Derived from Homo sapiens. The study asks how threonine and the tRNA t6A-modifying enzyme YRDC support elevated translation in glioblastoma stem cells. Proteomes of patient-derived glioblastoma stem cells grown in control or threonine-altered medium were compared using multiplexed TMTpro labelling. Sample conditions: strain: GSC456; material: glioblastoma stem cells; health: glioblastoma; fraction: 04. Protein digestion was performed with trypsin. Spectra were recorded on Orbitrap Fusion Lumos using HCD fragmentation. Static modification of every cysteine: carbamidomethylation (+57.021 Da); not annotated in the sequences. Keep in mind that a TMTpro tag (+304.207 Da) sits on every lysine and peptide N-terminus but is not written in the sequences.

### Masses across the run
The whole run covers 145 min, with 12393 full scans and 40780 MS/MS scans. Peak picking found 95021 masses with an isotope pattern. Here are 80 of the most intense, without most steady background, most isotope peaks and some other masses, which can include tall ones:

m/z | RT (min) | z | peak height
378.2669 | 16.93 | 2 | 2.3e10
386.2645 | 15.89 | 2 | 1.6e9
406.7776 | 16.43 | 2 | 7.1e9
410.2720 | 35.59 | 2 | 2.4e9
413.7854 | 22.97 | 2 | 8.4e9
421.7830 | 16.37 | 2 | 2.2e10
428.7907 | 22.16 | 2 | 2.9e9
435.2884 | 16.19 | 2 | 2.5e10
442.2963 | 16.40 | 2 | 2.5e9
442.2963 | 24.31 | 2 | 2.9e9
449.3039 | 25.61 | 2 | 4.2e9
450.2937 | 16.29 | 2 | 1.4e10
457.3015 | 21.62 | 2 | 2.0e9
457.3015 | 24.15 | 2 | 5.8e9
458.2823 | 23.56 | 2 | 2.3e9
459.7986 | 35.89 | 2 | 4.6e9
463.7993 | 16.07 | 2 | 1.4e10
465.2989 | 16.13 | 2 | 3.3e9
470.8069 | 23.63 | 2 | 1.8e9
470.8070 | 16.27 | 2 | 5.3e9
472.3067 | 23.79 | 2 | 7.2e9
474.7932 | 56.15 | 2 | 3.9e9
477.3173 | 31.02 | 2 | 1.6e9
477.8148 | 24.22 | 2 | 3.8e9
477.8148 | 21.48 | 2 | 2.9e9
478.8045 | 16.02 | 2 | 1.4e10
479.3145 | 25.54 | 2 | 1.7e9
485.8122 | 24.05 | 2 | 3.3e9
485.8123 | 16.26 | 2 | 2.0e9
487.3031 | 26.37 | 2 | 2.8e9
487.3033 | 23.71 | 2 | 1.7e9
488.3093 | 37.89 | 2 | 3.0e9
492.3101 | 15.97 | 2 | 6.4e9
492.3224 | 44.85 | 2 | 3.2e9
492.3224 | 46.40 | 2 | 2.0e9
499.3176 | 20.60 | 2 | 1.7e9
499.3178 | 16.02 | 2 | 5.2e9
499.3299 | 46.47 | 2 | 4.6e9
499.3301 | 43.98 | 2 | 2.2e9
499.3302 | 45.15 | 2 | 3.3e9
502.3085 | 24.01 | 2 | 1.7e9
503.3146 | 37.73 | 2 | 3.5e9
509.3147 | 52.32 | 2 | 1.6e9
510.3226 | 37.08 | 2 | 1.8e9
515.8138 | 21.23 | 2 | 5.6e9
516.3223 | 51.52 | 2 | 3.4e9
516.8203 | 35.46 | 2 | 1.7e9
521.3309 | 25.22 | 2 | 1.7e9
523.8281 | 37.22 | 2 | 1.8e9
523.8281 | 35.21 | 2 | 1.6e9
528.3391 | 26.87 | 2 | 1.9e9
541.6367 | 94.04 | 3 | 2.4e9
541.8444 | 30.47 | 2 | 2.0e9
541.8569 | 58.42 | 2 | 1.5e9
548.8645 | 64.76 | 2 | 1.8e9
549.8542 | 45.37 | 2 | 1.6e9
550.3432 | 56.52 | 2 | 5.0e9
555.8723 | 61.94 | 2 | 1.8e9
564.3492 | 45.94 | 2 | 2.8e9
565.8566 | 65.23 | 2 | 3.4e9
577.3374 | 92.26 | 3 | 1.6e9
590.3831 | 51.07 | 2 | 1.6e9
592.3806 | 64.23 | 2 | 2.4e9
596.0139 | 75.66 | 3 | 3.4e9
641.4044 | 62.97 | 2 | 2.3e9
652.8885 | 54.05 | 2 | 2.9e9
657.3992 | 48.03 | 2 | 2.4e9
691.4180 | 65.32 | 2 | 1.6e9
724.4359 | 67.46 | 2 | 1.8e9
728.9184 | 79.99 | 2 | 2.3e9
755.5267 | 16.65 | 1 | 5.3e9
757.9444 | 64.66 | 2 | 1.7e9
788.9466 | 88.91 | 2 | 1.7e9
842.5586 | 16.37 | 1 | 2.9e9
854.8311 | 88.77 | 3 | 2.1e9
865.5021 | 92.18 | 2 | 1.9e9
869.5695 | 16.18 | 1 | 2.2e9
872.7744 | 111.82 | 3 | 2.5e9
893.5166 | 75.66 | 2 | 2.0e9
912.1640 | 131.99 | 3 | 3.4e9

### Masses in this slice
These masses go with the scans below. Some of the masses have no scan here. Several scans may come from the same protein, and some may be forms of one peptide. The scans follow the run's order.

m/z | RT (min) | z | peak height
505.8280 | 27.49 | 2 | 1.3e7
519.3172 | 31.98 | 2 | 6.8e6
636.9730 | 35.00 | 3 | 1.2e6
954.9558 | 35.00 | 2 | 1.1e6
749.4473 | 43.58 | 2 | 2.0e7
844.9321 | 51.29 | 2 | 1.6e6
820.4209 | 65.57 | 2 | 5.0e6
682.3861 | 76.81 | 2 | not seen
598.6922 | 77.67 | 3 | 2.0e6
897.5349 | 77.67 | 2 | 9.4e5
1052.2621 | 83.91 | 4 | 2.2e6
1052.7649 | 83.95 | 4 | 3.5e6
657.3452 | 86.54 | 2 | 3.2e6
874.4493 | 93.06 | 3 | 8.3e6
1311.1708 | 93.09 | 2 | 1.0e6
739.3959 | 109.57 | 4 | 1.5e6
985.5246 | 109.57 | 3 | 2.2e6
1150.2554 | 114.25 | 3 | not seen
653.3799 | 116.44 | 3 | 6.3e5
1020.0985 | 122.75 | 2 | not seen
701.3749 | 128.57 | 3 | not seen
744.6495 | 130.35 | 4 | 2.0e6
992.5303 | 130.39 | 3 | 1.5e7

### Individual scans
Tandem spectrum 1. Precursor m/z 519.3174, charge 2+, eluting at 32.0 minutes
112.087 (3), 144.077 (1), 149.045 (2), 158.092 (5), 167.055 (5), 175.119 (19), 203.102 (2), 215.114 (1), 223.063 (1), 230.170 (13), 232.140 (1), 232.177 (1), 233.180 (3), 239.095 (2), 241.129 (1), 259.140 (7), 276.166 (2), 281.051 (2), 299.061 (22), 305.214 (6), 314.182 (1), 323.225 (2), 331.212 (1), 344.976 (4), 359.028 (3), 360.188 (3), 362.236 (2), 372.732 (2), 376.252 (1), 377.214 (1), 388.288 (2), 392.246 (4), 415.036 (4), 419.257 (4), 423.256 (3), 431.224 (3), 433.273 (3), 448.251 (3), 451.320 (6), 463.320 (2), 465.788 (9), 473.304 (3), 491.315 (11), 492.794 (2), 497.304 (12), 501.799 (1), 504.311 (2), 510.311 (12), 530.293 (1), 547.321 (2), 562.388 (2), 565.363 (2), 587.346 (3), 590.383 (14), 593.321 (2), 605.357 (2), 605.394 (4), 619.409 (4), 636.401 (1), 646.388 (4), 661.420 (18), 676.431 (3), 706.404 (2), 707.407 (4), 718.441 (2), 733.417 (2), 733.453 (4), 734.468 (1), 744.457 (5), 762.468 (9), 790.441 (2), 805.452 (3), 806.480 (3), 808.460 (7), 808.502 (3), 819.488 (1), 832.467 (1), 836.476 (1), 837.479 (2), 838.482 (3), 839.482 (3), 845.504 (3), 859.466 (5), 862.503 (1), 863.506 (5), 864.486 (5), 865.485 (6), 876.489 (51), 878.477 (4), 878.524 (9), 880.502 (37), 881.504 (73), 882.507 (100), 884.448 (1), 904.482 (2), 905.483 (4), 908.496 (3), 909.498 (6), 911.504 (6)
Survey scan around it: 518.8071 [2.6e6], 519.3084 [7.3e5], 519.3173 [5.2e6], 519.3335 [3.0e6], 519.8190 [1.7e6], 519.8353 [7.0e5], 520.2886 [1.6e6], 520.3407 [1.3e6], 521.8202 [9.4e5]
Putative IDs: {"SVVATTR": 0.99}
Peaks accounted for:
112.087 imm(R-17)
158.092 y1-17
175.119 y1
259.140 y2-17
276.166 y2
305.214 whole tag
360.188 y3-17
377.214 y3
392.246 b1
431.224 y4-17
448.251 y4
463.320 a2
473.304 b2-18
491.315 b2
510.311 parent-18^2
530.293 y5-17
547.321 y5
562.388 a3
590.383 b3
646.388 y6
661.420 b4
734.468 a5
744.457 b5-18
762.468 b5
845.504 b6-18

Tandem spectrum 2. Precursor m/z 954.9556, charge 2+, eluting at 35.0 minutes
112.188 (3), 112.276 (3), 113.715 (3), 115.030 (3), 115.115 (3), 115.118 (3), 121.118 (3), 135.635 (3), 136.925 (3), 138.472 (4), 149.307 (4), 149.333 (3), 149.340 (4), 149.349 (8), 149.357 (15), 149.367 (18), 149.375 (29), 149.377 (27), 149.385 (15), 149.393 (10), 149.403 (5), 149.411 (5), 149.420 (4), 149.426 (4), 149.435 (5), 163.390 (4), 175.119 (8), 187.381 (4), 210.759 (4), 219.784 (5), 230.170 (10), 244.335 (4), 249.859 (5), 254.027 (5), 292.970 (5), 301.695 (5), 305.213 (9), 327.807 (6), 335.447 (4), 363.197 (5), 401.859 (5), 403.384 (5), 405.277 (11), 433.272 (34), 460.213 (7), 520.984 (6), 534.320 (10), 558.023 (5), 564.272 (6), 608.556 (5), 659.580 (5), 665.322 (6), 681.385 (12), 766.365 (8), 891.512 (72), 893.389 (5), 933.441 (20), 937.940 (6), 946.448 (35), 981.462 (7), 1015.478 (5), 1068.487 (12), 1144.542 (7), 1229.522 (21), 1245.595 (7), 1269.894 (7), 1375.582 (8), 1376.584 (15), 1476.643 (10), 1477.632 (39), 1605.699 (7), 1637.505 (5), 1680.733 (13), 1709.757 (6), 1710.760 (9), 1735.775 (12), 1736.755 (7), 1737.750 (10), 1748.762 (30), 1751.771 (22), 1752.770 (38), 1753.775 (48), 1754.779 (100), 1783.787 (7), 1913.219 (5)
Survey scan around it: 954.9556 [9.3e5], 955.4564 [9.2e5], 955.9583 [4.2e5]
Putative IDs: {"QTFCSSQTTSNTSR": 0.99}
Peaks accounted for:
175.119 y1
305.213 whole tag
363.197 y3
405.277 a1
433.272 b1
460.213 y4-17
534.320 b2
564.272 y5
665.322 y6
681.385 b3
766.365 y7
946.448 parent-17^2
981.462 y9
1015.478 b6
1068.487 y10
1375.582 y12
1476.643 y13

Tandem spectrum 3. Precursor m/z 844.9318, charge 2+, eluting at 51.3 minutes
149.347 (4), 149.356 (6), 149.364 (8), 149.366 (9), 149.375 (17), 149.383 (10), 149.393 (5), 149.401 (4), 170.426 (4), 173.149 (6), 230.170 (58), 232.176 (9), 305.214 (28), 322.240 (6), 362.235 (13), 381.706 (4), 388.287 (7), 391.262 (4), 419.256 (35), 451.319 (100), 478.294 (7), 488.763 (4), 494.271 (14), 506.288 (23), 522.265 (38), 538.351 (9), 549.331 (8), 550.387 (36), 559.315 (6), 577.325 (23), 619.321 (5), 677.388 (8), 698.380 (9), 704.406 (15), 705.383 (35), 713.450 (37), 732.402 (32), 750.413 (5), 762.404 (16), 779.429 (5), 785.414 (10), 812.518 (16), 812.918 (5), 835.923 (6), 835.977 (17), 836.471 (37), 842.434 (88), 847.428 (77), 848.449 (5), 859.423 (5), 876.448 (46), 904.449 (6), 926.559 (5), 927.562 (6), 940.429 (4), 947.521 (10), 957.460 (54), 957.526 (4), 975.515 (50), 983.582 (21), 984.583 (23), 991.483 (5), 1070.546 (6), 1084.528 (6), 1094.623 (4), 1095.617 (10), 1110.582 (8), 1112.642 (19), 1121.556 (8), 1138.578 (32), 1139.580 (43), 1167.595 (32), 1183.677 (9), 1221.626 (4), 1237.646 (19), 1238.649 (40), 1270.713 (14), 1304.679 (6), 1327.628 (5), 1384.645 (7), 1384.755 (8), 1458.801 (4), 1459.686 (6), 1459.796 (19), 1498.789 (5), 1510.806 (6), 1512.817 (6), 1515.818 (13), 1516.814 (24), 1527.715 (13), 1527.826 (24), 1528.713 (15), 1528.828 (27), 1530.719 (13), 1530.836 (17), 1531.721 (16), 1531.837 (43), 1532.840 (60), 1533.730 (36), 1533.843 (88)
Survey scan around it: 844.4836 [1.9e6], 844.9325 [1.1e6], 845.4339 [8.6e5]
Putative IDs: {"GCPLN(+0.98)GSCSK": 0.99}
Peaks accounted for:
305.214 whole tag
362.235 b1
451.319 y1
494.271 a2
522.265 b2
538.351 y2
619.321 b3
698.380 y3
704.406 a4
732.402 b4
785.414 y4
835.923 parent-18^2
842.434 y5
847.428 b5
904.449 b6
940.429 y6-17
957.460 y6
991.483 b7
1070.546 y7
1167.595 y8
1327.628 y9

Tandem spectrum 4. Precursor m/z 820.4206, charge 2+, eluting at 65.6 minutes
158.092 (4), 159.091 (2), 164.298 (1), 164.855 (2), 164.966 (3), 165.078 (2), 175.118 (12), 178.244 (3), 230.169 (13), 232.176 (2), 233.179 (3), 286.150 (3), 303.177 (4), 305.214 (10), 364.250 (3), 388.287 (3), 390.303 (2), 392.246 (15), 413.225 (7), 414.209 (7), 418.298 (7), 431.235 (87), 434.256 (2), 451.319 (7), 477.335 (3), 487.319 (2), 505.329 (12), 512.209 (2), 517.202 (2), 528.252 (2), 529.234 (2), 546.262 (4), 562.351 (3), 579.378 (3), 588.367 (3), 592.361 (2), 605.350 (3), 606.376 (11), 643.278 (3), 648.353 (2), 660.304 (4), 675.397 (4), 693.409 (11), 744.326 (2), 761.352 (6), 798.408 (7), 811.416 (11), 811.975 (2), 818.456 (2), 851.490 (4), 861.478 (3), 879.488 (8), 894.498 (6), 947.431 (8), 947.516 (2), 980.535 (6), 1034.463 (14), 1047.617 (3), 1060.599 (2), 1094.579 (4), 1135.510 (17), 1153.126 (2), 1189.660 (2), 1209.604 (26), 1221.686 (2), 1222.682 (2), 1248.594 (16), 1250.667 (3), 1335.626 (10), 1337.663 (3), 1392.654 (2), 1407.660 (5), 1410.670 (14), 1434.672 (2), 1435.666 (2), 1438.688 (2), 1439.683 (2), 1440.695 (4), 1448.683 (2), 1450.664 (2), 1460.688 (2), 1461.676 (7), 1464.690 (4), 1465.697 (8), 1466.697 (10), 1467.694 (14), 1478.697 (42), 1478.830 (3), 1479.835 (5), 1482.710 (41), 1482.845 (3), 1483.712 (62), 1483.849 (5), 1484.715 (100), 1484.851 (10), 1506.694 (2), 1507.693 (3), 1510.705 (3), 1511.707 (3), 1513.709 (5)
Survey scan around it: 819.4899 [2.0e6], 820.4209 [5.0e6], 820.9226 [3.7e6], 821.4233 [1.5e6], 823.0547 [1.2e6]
Putative IDs: {"SLTSWTNDQGAR": 0.99}
Peaks accounted for:
158.092 y1-17
159.091 imm(W)
175.118 y1
286.150 y3-17
303.177 y3
305.214 whole tag
364.250 a1
392.246 b1
413.225 y4-18
414.209 y4-17
431.235 y4
477.335 a2
487.319 b2-18
505.329 b2
517.202 internal-WTND
528.252 y5-18
529.234 y5-17
546.262 y5
588.367 b3-18
606.376 b3
643.278 y6-17
660.304 y6
675.397 b4-18
693.409 b4
744.326 y7-17
761.352 y7
811.416 parent-18^2
851.490 a5
861.478 b5-18
879.488 b5
947.431 y8
980.535 b6
1034.463 y9
1094.579 b7
1135.510 y10
1209.604 b8
1248.594 y11
1337.663 b9
1448.683 b11-17

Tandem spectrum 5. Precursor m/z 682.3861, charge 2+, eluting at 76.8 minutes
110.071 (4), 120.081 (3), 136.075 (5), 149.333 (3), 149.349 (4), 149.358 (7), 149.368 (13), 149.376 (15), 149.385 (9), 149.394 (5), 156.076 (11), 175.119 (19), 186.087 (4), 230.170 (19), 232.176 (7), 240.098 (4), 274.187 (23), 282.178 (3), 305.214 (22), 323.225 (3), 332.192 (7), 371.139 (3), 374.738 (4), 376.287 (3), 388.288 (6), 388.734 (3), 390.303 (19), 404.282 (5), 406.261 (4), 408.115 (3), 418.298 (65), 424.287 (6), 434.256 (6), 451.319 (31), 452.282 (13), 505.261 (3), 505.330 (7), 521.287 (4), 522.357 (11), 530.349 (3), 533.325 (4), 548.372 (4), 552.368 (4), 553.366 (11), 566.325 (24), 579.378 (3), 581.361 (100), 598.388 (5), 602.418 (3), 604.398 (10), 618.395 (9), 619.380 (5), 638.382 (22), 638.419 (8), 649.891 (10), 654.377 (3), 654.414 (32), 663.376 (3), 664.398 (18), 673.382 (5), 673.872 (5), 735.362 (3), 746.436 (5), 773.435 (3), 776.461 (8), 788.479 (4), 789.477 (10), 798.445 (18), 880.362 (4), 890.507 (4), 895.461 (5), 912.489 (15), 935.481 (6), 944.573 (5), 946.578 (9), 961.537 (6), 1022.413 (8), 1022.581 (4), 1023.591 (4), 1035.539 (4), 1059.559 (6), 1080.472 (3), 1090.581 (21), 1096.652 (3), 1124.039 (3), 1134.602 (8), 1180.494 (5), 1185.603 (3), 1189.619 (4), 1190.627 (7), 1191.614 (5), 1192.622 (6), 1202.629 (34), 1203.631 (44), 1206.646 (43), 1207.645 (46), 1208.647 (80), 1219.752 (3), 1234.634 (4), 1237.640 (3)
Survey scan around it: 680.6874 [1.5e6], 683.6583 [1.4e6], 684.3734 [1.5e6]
Putative IDs: {"FNPLNAEVR": 0.99}
Peaks accounted for:
120.081 imm(F)
175.119 y1
274.187 y2
305.214 whole tag
424.287 a1
452.282 b1
566.325 b2
663.376 b3
673.382 parent-18^2
673.872 parent-17^2
776.461 b4
798.445 y7
890.507 b5
895.461 y8-17
912.489 y8
961.537 b6
1090.581 b7

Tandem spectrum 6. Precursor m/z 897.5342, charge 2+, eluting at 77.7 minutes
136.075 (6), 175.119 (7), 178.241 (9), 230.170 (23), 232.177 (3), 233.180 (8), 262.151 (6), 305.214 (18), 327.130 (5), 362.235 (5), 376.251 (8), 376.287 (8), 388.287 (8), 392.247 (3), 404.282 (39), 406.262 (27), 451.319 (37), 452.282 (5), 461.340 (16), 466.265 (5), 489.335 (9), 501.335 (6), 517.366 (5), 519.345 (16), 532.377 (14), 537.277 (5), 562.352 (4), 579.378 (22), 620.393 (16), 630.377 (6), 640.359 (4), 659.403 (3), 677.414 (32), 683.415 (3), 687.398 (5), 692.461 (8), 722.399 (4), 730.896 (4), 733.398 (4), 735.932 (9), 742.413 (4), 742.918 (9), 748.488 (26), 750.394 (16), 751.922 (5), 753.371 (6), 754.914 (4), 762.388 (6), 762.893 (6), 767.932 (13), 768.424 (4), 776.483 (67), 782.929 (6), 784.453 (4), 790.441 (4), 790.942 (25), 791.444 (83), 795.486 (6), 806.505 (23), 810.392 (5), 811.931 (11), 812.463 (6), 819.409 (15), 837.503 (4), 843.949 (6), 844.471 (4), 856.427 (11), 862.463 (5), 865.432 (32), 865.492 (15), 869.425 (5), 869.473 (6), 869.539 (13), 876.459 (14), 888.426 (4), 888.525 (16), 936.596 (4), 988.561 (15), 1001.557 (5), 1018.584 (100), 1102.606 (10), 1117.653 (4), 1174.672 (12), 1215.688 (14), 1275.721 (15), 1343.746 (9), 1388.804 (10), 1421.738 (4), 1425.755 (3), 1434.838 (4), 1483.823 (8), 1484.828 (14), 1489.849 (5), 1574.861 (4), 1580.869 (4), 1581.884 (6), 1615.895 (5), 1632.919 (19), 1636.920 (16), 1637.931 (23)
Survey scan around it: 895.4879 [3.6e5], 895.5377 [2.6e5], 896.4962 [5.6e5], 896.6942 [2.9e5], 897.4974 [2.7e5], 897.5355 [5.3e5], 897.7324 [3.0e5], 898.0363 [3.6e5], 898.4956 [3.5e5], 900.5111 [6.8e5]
Putative IDs: {"TITGVPDNIQK": 0.99}
Peaks accounted for:
305.214 whole tag
327.130 internal-PDN
406.262 b1
451.319 y1
501.335 b2-18
519.345 b2
562.352 y2-17
579.378 y2
620.393 b3
659.403 b4-18
677.414 b4
692.461 y3
748.488 a5
776.483 b5
806.505 y4
888.525 parent-18^2
988.561 b7
1001.557 y6-17
1018.584 y6
1102.606 b8
1117.653 y7
1174.672 y8
1215.688 b9
1275.721 y9
1343.746 b10
1388.804 y10

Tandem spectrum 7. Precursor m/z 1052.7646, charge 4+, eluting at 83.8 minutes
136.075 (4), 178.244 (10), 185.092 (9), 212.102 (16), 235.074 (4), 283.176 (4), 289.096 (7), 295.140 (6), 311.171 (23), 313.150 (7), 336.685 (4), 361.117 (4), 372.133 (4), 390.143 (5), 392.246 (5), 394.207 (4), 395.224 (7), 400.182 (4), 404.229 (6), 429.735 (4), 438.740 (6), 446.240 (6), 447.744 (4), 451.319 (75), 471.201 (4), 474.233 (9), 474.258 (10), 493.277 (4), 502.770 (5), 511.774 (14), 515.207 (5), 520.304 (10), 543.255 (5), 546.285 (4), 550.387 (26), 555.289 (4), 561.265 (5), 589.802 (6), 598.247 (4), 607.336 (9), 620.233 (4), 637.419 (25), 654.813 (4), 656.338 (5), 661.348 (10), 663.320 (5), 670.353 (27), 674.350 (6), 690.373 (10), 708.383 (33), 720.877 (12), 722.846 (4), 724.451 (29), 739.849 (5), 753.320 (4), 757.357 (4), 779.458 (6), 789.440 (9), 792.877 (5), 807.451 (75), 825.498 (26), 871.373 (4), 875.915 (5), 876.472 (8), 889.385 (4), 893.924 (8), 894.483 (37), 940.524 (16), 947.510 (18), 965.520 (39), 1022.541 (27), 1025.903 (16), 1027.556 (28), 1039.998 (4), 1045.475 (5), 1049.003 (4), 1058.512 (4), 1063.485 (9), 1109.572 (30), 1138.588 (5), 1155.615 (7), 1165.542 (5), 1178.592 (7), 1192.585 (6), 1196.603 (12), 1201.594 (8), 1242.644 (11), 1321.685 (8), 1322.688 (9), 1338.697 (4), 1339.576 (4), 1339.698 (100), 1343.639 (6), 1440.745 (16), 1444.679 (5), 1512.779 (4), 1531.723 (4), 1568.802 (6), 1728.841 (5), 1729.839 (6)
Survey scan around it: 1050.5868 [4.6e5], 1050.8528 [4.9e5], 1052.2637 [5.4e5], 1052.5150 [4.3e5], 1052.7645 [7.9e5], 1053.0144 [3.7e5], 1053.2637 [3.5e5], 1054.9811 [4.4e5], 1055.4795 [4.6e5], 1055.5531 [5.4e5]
Putative IDs: {"SQSTVSAGSSM(+15.99)TSATTPNVYSLCGATPSQSDTSSVK with an M+2 precursor": 0.99}
Peaks accounted for:
136.075 imm(Y)
185.092 internal-PS
212.102 internal-PN
235.074 internal-SM(+15.99)
289.096 internal-CGA
295.140 internal-TPN-18
311.171 internal-PNV
313.150 internal-TPN
390.143 internal-CGAT
392.246 b1
400.182 internal-PSQS
451.319 y1
474.233 internal-PNVY
515.207 internal-PSQSD
520.304 b2
550.387 y2
561.265 internal-PNVYS
607.336 b3
637.419 y3
661.348 y10-18^2
670.353 y10^2
674.350 internal-PNVYSL
690.373 b4-18
708.383 b4
720.877 y11^2
724.451 y4
779.458 a5
789.440 b5-18
807.451 b5
825.498 y5
876.472 b6-18
894.483 b6
940.524 y6
947.510 b7-18
965.520 b7
1022.541 b8
1027.556 y7
1109.572 b9
1138.588 y8-17
1155.615 y8
1178.592 b10-18
1192.585 y20-18^2
1196.603 b10
1201.594 y20^2
1242.644 y9
1321.685 y10-18
1322.688 y10-18 isotope
1339.698 y10
1343.639 b11
1440.745 y11
1444.679 b12
1531.723 b13
1568.802 y13
1728.841 y14
1729.839 y14 isotope

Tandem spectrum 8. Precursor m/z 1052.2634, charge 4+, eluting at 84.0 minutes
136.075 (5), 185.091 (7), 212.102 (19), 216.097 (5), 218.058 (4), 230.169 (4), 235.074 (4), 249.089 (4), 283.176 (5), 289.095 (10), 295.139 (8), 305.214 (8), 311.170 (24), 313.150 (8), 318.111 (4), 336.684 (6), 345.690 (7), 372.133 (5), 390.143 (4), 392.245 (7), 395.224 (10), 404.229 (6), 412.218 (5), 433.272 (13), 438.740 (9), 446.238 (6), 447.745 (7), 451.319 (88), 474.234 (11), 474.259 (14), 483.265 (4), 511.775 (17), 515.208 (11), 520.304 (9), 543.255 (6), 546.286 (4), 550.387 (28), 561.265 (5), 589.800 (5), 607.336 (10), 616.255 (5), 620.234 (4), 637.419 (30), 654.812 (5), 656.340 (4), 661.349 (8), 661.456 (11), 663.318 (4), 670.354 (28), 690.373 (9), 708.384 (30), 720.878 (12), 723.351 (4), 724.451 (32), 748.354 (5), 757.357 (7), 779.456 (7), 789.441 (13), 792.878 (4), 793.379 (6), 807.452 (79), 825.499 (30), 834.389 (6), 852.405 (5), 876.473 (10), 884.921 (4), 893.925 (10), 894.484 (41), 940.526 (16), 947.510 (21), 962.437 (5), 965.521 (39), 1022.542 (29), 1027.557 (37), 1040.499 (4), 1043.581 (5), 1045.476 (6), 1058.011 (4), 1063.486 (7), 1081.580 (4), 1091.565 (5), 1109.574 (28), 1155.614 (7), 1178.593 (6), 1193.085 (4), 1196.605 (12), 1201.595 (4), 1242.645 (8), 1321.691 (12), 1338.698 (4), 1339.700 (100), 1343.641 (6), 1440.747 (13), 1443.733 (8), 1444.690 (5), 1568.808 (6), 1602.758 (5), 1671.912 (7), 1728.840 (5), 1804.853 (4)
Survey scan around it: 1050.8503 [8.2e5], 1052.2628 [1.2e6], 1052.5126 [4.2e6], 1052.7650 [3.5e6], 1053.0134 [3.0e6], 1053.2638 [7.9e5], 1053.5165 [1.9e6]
Putative IDs: {"SQSTVSAGSSM(+15.99)TSATTPNVYSLCGATPSQSDTSSVK": 0.99}
Peaks accounted for:
136.075 imm(Y)
185.091 internal-PS
212.102 internal-PN
216.097 internal-QS
218.058 internal-CG
235.074 internal-SM(+15.99)
249.089 internal-M(+15.99)T
289.095 internal-CGA
295.139 internal-TPN-18
305.214 whole tag
311.170 internal-PNV
313.150 internal-TPN
390.143 internal-CGAT
392.245 b1
412.218 internal-TPNV
451.319 y1
474.234 internal-PNVY
515.208 internal-PSQSD
520.304 b2
550.387 y2
561.265 internal-PNVYS
607.336 b3
616.255 internal-PSQSDT
637.419 y3
661.349 y10-18^2
670.354 y10^2
690.373 b4-18
708.384 b4
720.878 y11^2
724.451 y4
779.456 a5
789.441 b5-18
807.452 b5
825.499 y5
876.473 b6-18
894.484 b6
940.526 y6
947.510 b7-18
965.521 b7
1022.542 b8
1027.557 y7
1081.580 a9
1091.565 b9-18
1109.574 b9
1155.614 y8
1178.593 b10-18
1193.085 y20-17^2
1196.605 b10
1201.595 y20^2
1242.645 y9
1321.691 y10-18
1339.700 y10
1343.641 b11
1440.747 y11
1444.690 b12
1568.808 y13
1602.758 b14
1728.840 y14
1804.853 b16

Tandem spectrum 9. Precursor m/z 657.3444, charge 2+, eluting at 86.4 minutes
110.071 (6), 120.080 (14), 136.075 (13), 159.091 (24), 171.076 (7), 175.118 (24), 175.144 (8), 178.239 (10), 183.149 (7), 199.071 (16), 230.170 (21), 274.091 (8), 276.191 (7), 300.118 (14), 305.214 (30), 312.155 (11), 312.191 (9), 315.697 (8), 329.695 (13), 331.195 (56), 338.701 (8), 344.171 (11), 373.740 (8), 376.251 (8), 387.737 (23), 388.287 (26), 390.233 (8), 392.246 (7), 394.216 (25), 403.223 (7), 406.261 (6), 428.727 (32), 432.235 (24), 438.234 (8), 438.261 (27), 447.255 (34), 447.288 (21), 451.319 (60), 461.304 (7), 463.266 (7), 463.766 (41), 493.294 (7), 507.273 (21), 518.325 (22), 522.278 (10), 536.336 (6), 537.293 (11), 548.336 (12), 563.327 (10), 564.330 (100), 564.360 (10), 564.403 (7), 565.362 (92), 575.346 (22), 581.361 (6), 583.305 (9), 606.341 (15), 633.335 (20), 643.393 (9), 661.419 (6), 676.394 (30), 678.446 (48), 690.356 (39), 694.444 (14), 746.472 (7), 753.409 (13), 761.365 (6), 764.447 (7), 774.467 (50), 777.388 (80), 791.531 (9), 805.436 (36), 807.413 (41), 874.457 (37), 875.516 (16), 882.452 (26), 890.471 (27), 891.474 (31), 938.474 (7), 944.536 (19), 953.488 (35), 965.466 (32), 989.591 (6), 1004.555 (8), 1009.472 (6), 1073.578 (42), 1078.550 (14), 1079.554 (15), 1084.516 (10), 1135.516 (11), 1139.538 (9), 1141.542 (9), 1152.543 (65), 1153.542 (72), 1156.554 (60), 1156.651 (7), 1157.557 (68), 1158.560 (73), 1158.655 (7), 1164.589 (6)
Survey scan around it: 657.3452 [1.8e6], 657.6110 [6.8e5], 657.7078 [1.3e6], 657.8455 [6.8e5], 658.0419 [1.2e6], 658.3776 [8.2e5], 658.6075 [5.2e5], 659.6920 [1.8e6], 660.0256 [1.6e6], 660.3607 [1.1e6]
Putative IDs: {"SDVFEAWR": 0.90}
Peaks accounted for:
120.080 imm(F)
159.091 imm(W)
175.118 y1
305.214 whole tag
344.171 y2-17
392.246 b1
432.235 y3
507.273 b2
606.341 b3
753.409 b4
807.413 y6
882.452 b5
953.488 b6

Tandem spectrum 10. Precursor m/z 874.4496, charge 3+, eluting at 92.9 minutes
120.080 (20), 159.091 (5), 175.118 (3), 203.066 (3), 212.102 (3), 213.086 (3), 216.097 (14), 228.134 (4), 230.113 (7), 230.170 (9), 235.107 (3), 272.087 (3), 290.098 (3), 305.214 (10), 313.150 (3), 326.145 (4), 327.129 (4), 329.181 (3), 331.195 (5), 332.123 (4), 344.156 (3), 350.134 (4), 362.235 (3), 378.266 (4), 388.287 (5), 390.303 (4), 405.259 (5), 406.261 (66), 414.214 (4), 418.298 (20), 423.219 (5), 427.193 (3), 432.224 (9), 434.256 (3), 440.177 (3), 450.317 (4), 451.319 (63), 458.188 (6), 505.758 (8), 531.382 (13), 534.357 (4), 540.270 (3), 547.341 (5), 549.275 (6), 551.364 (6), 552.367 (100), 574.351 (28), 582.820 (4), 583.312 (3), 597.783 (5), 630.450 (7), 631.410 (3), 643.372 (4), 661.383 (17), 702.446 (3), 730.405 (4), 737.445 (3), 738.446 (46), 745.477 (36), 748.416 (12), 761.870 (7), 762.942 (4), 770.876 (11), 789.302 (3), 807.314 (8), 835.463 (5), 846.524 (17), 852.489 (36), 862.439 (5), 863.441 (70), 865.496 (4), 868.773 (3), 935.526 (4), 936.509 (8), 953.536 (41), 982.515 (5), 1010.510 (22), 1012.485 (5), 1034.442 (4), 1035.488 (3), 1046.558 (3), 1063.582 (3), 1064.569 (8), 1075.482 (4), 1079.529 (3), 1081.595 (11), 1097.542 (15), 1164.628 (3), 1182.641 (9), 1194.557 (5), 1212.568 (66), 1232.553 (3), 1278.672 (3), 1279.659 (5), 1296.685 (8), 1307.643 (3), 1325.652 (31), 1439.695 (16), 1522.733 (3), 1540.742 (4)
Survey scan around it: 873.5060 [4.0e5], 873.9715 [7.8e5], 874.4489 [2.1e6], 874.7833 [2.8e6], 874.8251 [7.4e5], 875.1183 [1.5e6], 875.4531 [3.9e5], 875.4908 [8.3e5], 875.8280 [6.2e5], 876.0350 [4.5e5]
Putative IDs: {"TPASSDFSDLNTQTNWTK": 0.99}
Peaks accounted for:
120.080 imm(F)
159.091 imm(W)
203.066 internal-SD
212.102 internal-TQ-18
216.097 internal-NT
228.134 internal-LN
230.113 internal-TQ
235.107 internal-FS
272.087 internal-SSD-18
290.098 internal-SSD
305.214 whole tag
326.145 internal-NTQ-18
329.181 internal-LNT
332.123 internal-SDF-18
344.156 internal-NTQ
350.134 internal-SDF
378.266 a1
406.261 b1
451.319 y1
458.188 internal-PASSD
534.357 y2-18
552.367 y2
574.351 b3
582.820 y7-18^2
583.312 y7-17^2
643.372 b4-18
661.383 b4
730.405 b5-18
738.446 y3
748.416 b5
835.463 y4-17
852.489 y4
863.441 b6
868.773 parent-17^3
935.526 y5-18
936.509 y5-17
953.536 y5
982.515 a7
1010.510 b7
1063.582 y6-18
1064.569 y6-17
1079.529 b8-18
1081.595 y6
1097.542 b8
1164.628 y7-18
1182.641 y7
1194.557 b9-18
1212.568 b9
1278.672 y8-18
1279.659 y8-17
1296.685 y8
1307.643 b10-18
1325.652 b10
1439.695 b11
1522.733 b12-18
1540.742 b12

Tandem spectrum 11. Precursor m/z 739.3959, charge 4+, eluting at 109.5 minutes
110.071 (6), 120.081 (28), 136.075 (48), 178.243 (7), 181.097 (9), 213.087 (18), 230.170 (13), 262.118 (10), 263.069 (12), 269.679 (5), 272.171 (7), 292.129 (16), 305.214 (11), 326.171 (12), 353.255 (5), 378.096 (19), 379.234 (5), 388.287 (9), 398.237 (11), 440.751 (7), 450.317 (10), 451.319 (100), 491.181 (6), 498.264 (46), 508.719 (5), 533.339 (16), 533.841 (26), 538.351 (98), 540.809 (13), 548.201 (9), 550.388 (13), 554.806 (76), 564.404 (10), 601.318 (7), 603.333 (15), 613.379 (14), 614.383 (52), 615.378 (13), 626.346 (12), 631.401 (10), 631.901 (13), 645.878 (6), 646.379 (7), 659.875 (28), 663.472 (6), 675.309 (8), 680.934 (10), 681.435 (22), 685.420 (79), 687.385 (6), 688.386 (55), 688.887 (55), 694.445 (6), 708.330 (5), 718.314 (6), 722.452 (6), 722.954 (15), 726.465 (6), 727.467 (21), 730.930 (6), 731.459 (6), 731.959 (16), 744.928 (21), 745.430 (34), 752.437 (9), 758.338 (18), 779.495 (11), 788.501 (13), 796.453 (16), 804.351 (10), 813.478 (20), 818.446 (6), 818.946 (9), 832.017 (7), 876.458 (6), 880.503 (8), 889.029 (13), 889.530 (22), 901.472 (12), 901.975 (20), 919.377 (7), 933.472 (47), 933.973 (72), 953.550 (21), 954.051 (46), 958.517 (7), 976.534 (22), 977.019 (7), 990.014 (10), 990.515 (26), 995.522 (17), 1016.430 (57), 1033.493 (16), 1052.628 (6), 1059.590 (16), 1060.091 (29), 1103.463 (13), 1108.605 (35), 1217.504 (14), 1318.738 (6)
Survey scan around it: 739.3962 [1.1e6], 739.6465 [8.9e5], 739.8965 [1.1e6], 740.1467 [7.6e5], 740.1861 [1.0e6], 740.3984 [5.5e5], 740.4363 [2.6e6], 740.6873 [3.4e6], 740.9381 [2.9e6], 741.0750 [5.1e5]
Putative IDs: {"PGGVHQDLPLGLM(+15.99)DDIYQFSK": 0.99}
Peaks accounted for:
110.071 imm(H)
120.081 imm(F)
136.075 imm(Y)
263.069 internal-M(+15.99)D
269.679 y2^2
292.129 internal-YQ
305.214 whole tag
326.171 internal-DLP
378.096 internal-M(+15.99)DD
398.237 y4-18^2
440.751 b6^2
451.319 y1
491.181 internal-LM(+15.99)DD
498.264 b7^2
538.351 y2
554.806 b8^2
603.333 b9^2
615.378 b4
659.875 b10^2
685.420 y3
688.386 b11^2
688.887 b11^2 isotope
744.928 b12^2
745.430 b12^2 isotope
752.437 b5
796.453 y4-17
813.478 y4
818.446 b13^2
818.946 b13^2 isotope
880.503 b6
933.472 b15^2
933.973 b15^2 isotope
976.534 y5
990.014 b16^2
995.522 b7
1108.605 b8
1318.738 b10

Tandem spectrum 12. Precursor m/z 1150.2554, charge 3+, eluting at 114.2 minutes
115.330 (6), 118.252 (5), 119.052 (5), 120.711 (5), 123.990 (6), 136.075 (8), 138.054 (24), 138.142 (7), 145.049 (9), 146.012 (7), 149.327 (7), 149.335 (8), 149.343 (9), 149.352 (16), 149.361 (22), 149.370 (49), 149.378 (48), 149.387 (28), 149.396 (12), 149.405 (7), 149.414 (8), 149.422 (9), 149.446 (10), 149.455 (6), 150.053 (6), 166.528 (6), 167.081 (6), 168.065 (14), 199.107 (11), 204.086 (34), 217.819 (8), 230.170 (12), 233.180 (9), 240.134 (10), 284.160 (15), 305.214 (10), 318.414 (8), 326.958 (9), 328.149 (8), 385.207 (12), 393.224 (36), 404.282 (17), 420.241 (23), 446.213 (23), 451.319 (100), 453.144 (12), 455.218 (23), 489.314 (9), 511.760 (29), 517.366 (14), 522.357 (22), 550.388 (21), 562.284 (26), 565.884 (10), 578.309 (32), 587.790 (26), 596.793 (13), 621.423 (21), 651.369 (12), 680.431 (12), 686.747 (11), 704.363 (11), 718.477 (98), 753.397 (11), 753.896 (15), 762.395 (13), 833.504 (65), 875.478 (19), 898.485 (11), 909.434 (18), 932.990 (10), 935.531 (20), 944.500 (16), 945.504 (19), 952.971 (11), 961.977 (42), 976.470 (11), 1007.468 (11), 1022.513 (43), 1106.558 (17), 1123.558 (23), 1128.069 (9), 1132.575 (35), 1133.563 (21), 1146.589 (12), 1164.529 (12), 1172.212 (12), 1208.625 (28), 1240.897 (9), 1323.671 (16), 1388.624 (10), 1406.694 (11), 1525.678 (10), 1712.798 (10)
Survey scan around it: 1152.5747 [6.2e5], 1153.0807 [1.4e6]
Putative IDs: no peptide assigned

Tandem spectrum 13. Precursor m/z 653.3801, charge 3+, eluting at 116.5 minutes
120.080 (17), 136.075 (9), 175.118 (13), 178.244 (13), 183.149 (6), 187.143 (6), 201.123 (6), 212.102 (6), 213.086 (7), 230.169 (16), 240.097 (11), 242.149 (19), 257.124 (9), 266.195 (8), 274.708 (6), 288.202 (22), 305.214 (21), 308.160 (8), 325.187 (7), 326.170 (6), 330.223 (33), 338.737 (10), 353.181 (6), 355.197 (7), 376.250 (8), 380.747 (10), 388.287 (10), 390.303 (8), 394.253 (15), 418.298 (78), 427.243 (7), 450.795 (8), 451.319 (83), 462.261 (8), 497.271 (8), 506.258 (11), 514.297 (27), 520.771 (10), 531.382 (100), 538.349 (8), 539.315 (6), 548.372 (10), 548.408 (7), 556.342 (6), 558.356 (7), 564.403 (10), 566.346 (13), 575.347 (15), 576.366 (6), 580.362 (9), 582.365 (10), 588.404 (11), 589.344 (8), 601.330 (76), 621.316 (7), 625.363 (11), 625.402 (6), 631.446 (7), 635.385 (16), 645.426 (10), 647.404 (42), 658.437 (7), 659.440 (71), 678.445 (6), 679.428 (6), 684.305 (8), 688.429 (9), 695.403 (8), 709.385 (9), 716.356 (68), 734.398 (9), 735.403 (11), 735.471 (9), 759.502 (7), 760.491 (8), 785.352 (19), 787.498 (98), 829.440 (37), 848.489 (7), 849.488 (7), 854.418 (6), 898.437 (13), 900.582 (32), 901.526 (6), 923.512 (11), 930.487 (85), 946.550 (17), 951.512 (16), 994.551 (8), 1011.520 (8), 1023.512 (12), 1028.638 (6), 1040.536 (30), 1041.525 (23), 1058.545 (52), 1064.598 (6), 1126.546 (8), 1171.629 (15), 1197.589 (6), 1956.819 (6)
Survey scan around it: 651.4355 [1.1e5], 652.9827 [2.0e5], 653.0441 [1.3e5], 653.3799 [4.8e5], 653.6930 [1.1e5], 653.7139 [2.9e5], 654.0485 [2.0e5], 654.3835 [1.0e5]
Putative IDs: {"LLQQLQTLDSPELR": 0.99}
Peaks accounted for:
175.118 y1
242.149 internal-LQ
257.124 internal-QQ
288.202 y2
305.214 whole tag
390.303 a1
418.298 b1
497.271 y4-17
514.297 y4
520.771 y9-18^2
531.382 b2
601.330 y5
631.446 a3
659.440 b3
716.356 y6
759.502 a4
787.498 b4
829.440 y7
900.582 b5
930.487 y8
1028.638 b6
1040.536 y9-18
1041.525 y9-17
1058.545 y9
1171.629 y10

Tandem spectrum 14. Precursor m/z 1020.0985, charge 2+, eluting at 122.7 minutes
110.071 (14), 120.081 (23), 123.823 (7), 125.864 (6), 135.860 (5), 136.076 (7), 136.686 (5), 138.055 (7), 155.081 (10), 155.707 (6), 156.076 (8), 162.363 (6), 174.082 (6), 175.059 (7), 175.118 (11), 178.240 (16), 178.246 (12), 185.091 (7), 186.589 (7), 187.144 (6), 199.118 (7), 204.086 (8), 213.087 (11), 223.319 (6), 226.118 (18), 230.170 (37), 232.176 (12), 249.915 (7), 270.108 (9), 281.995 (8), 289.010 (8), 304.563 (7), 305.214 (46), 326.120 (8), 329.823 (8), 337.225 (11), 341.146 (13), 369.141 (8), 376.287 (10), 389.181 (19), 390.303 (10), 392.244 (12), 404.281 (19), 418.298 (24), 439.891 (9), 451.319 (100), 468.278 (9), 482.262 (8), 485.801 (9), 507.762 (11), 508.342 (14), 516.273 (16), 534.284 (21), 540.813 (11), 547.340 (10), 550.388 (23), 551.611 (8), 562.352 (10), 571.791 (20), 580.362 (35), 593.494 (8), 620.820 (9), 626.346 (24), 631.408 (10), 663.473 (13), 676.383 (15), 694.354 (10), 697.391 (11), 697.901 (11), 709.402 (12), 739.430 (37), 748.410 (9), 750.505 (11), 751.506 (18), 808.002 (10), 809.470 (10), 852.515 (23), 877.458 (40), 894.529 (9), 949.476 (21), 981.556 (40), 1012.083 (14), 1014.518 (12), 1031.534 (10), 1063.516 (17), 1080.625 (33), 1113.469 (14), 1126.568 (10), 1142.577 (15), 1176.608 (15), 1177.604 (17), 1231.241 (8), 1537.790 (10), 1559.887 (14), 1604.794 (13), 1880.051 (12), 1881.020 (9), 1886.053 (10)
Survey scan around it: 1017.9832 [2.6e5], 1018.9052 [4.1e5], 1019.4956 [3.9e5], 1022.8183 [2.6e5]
Putative IDs: {"LEESADNILSIVK": 0.99}
Peaks accounted for:
305.214 whole tag
390.303 a1
418.298 b1
451.319 y1
547.340 b2
550.388 y2
663.473 y3
676.383 b3
750.505 y4
949.476 b6
1063.516 b7
1176.608 b8
1177.604 b8 isotope

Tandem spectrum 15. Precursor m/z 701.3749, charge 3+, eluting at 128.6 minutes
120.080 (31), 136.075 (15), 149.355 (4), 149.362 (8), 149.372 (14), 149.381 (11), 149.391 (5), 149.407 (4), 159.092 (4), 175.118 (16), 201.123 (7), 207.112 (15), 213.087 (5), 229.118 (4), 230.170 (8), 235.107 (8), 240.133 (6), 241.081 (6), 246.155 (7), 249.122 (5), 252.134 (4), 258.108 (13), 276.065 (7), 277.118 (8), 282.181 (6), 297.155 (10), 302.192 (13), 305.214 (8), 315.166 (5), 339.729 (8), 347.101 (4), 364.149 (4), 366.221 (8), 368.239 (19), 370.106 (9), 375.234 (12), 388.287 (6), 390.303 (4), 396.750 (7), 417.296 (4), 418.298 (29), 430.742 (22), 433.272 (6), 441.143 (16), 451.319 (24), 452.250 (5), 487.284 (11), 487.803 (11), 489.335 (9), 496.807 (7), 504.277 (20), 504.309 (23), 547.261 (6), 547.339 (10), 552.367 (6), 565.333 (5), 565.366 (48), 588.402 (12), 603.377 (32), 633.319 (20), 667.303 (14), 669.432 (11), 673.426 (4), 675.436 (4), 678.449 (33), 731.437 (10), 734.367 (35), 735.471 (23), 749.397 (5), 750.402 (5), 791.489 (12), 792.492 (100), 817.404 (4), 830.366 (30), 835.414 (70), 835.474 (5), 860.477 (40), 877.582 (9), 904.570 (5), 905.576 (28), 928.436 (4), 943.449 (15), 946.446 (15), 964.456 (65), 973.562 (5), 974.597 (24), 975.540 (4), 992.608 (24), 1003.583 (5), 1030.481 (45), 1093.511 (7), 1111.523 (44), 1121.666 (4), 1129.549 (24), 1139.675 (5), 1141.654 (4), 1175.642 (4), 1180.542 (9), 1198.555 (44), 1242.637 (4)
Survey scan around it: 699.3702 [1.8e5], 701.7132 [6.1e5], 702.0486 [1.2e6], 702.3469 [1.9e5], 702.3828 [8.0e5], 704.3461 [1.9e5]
Putative IDs: {"QAVQELVSLYYEEAR": 0.99}
Peaks accounted for:
136.075 imm(Y)
175.118 y1
246.155 y2
305.214 whole tag
433.272 b1
487.284 b2-17
504.309 b2
603.377 b3
667.303 y5
731.437 b4
830.366 y6
860.477 b5
943.449 y7
973.562 b6
1030.481 y8
1129.549 y9
1141.654 b8-18
1242.637 y10
Probable second peptide in the scan: LFIGGLSFETTEESLR/3 at m/z 701.71, with y3 375.234, y4 504.277, b2 565.366, y5 633.319, b3 678.449, y6 734.367, b4 735.471, b5 792.492, y7 835.414, b6 905.576, y8 964.456, b7 992.608, y9 1111.523, b8 1139.675, y10 1198.555

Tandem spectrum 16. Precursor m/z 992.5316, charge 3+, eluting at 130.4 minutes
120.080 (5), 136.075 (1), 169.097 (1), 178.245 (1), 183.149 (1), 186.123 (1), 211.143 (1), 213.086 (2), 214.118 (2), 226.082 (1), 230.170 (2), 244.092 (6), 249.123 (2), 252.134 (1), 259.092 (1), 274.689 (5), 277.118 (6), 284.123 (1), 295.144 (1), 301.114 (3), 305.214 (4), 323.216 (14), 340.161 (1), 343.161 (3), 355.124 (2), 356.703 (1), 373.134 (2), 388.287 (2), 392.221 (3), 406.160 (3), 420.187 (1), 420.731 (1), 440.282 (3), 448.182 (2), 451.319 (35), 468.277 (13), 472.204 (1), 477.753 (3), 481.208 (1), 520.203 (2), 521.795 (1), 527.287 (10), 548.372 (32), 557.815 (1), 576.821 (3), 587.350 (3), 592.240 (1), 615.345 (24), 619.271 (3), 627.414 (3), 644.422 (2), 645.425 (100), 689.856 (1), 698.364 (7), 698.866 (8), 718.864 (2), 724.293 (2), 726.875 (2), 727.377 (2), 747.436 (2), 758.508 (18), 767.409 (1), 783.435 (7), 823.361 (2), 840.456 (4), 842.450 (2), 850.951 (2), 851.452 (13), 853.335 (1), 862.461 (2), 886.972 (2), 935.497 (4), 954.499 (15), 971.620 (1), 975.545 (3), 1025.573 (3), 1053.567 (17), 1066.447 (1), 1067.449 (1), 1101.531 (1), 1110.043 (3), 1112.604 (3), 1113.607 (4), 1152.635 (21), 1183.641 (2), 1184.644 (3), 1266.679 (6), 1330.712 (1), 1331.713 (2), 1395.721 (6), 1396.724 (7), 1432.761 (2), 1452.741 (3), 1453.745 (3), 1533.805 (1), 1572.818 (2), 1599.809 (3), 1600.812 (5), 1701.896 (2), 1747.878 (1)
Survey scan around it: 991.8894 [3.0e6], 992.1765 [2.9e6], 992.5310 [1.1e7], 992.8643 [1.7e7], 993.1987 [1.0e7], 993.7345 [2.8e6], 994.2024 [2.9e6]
Putative IDs: {"YFPAGNVVNEGFFEENVLPPK": 0.99}
Peaks accounted for:
120.080 imm(F)
136.075 imm(Y)
169.097 internal-PA
183.149 internal-LP-28
186.123 internal-NV-28
211.143 internal-LP
214.118 internal-NV
226.082 internal-NE-18
244.092 internal-NE
249.123 internal-FE-28
259.092 internal-EE
274.689 y2^2
277.118 internal-FE
295.144 internal-FF
301.114 internal-NEG
305.214 whole tag
323.216 y3^2
340.161 internal-PAGN
343.161 internal-VNE
355.124 internal-EEN-18
373.134 internal-EEN
406.160 internal-FEE
440.282 a1
448.182 internal-NEGF
451.319 y1
468.277 b1
472.204 internal-EENV
481.208 internal-EGFF
520.203 internal-FEEN
548.372 y2
587.350 a2
615.345 b2
627.414 y3-18
645.425 y3
758.508 y4
783.435 b4
840.456 b5
954.499 b6
971.620 y6
1025.573 a7
1053.567 b7
1152.635 b8
1266.679 b9
1395.721 b10
1396.724 b10 isotope
1452.741 b11
1453.745 b11 isotope
1599.809 b12
1600.812 b12 isotope

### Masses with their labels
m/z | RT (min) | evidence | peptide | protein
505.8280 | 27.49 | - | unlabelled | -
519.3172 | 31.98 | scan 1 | SVVATTR | ZC3HAV1
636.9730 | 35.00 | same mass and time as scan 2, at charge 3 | QTFCSSQTTSNTSR | POLR3E
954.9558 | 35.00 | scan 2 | QTFCSSQTTSNTSR | POLR3E
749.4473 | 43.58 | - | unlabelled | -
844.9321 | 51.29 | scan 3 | GCPLN(+0.98)GSCSK | ZC3HAV1
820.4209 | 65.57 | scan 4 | SLTSWTNDQGAR | ZC3HAV1
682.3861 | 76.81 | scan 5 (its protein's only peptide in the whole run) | FNPLNAEVR | LRRC20 (rests on one peptide)
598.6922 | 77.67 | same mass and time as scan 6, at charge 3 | TITGVPDNIQK | NHSL1
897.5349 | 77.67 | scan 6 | TITGVPDNIQK | NHSL1
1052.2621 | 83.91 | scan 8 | SQSTVSAGSSM(+15.99)TSATTPNVYSLCGATPSQSDTSSVK | NHSL1 (or a close relative)
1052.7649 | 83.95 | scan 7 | SQSTVSAGSSM(+15.99)TSATTPNVYSLCGATPSQSDTSSVK with an M+2 precursor | NHSL1 (or a close relative)
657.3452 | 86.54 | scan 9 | SDVFEAWR | NAGLU
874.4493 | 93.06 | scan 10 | TPASSDFSDLNTQTNWTK | NHSL1 (or a close relative)
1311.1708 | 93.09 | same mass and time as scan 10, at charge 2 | TPASSDFSDLNTQTNWTK | NHSL1 (or a close relative)
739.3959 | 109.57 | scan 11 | PGGVHQDLPLGLM(+15.99)DDIYQFSK | NDUFS2
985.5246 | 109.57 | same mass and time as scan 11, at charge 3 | PGGVHQDLPLGLM(+15.99)DDIYQFSK | NDUFS2
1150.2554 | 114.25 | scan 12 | unlabelled | -
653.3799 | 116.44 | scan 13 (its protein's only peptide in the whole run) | LLQQLQTLDSPELR | TSC2 (rests on one peptide)
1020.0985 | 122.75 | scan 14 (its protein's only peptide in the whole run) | LEESADNILSIVK | RFXAP (rests on one peptide)
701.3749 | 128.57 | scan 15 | QAVQELVSLYYEEAR | NAGLU
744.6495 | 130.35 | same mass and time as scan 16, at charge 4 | YFPAGNVVNEGFFEENVLPPK | GLIPR2
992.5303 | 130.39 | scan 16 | YFPAGNVVNEGFFEENVLPPK | GLIPR2

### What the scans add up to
- Scans 1, 3 and 4: 3 peptides of Zinc finger CCCH-type antiviral protein 1 (ZC3HAV1, Q7Z2W4). These scans cover residues 63-69, 361-372 and 520-529 of its 902 residues.
- Scans 6, 7, 8 and 10: 3 peptides of Isoform 2 of NHS-like protein 1 (NHSL1, Q5SYE7-2). These scans cover residues 132-149, 209-219 and 738-773 of its 1606 residues. 2 of the peptides could also come from a close relative.
- Scans 9 and 15: 2 peptides of Alpha-N-acetylglucosaminidase (NAGLU, P54802). These scans cover residues 534-541 and 566-580 of its 743 residues.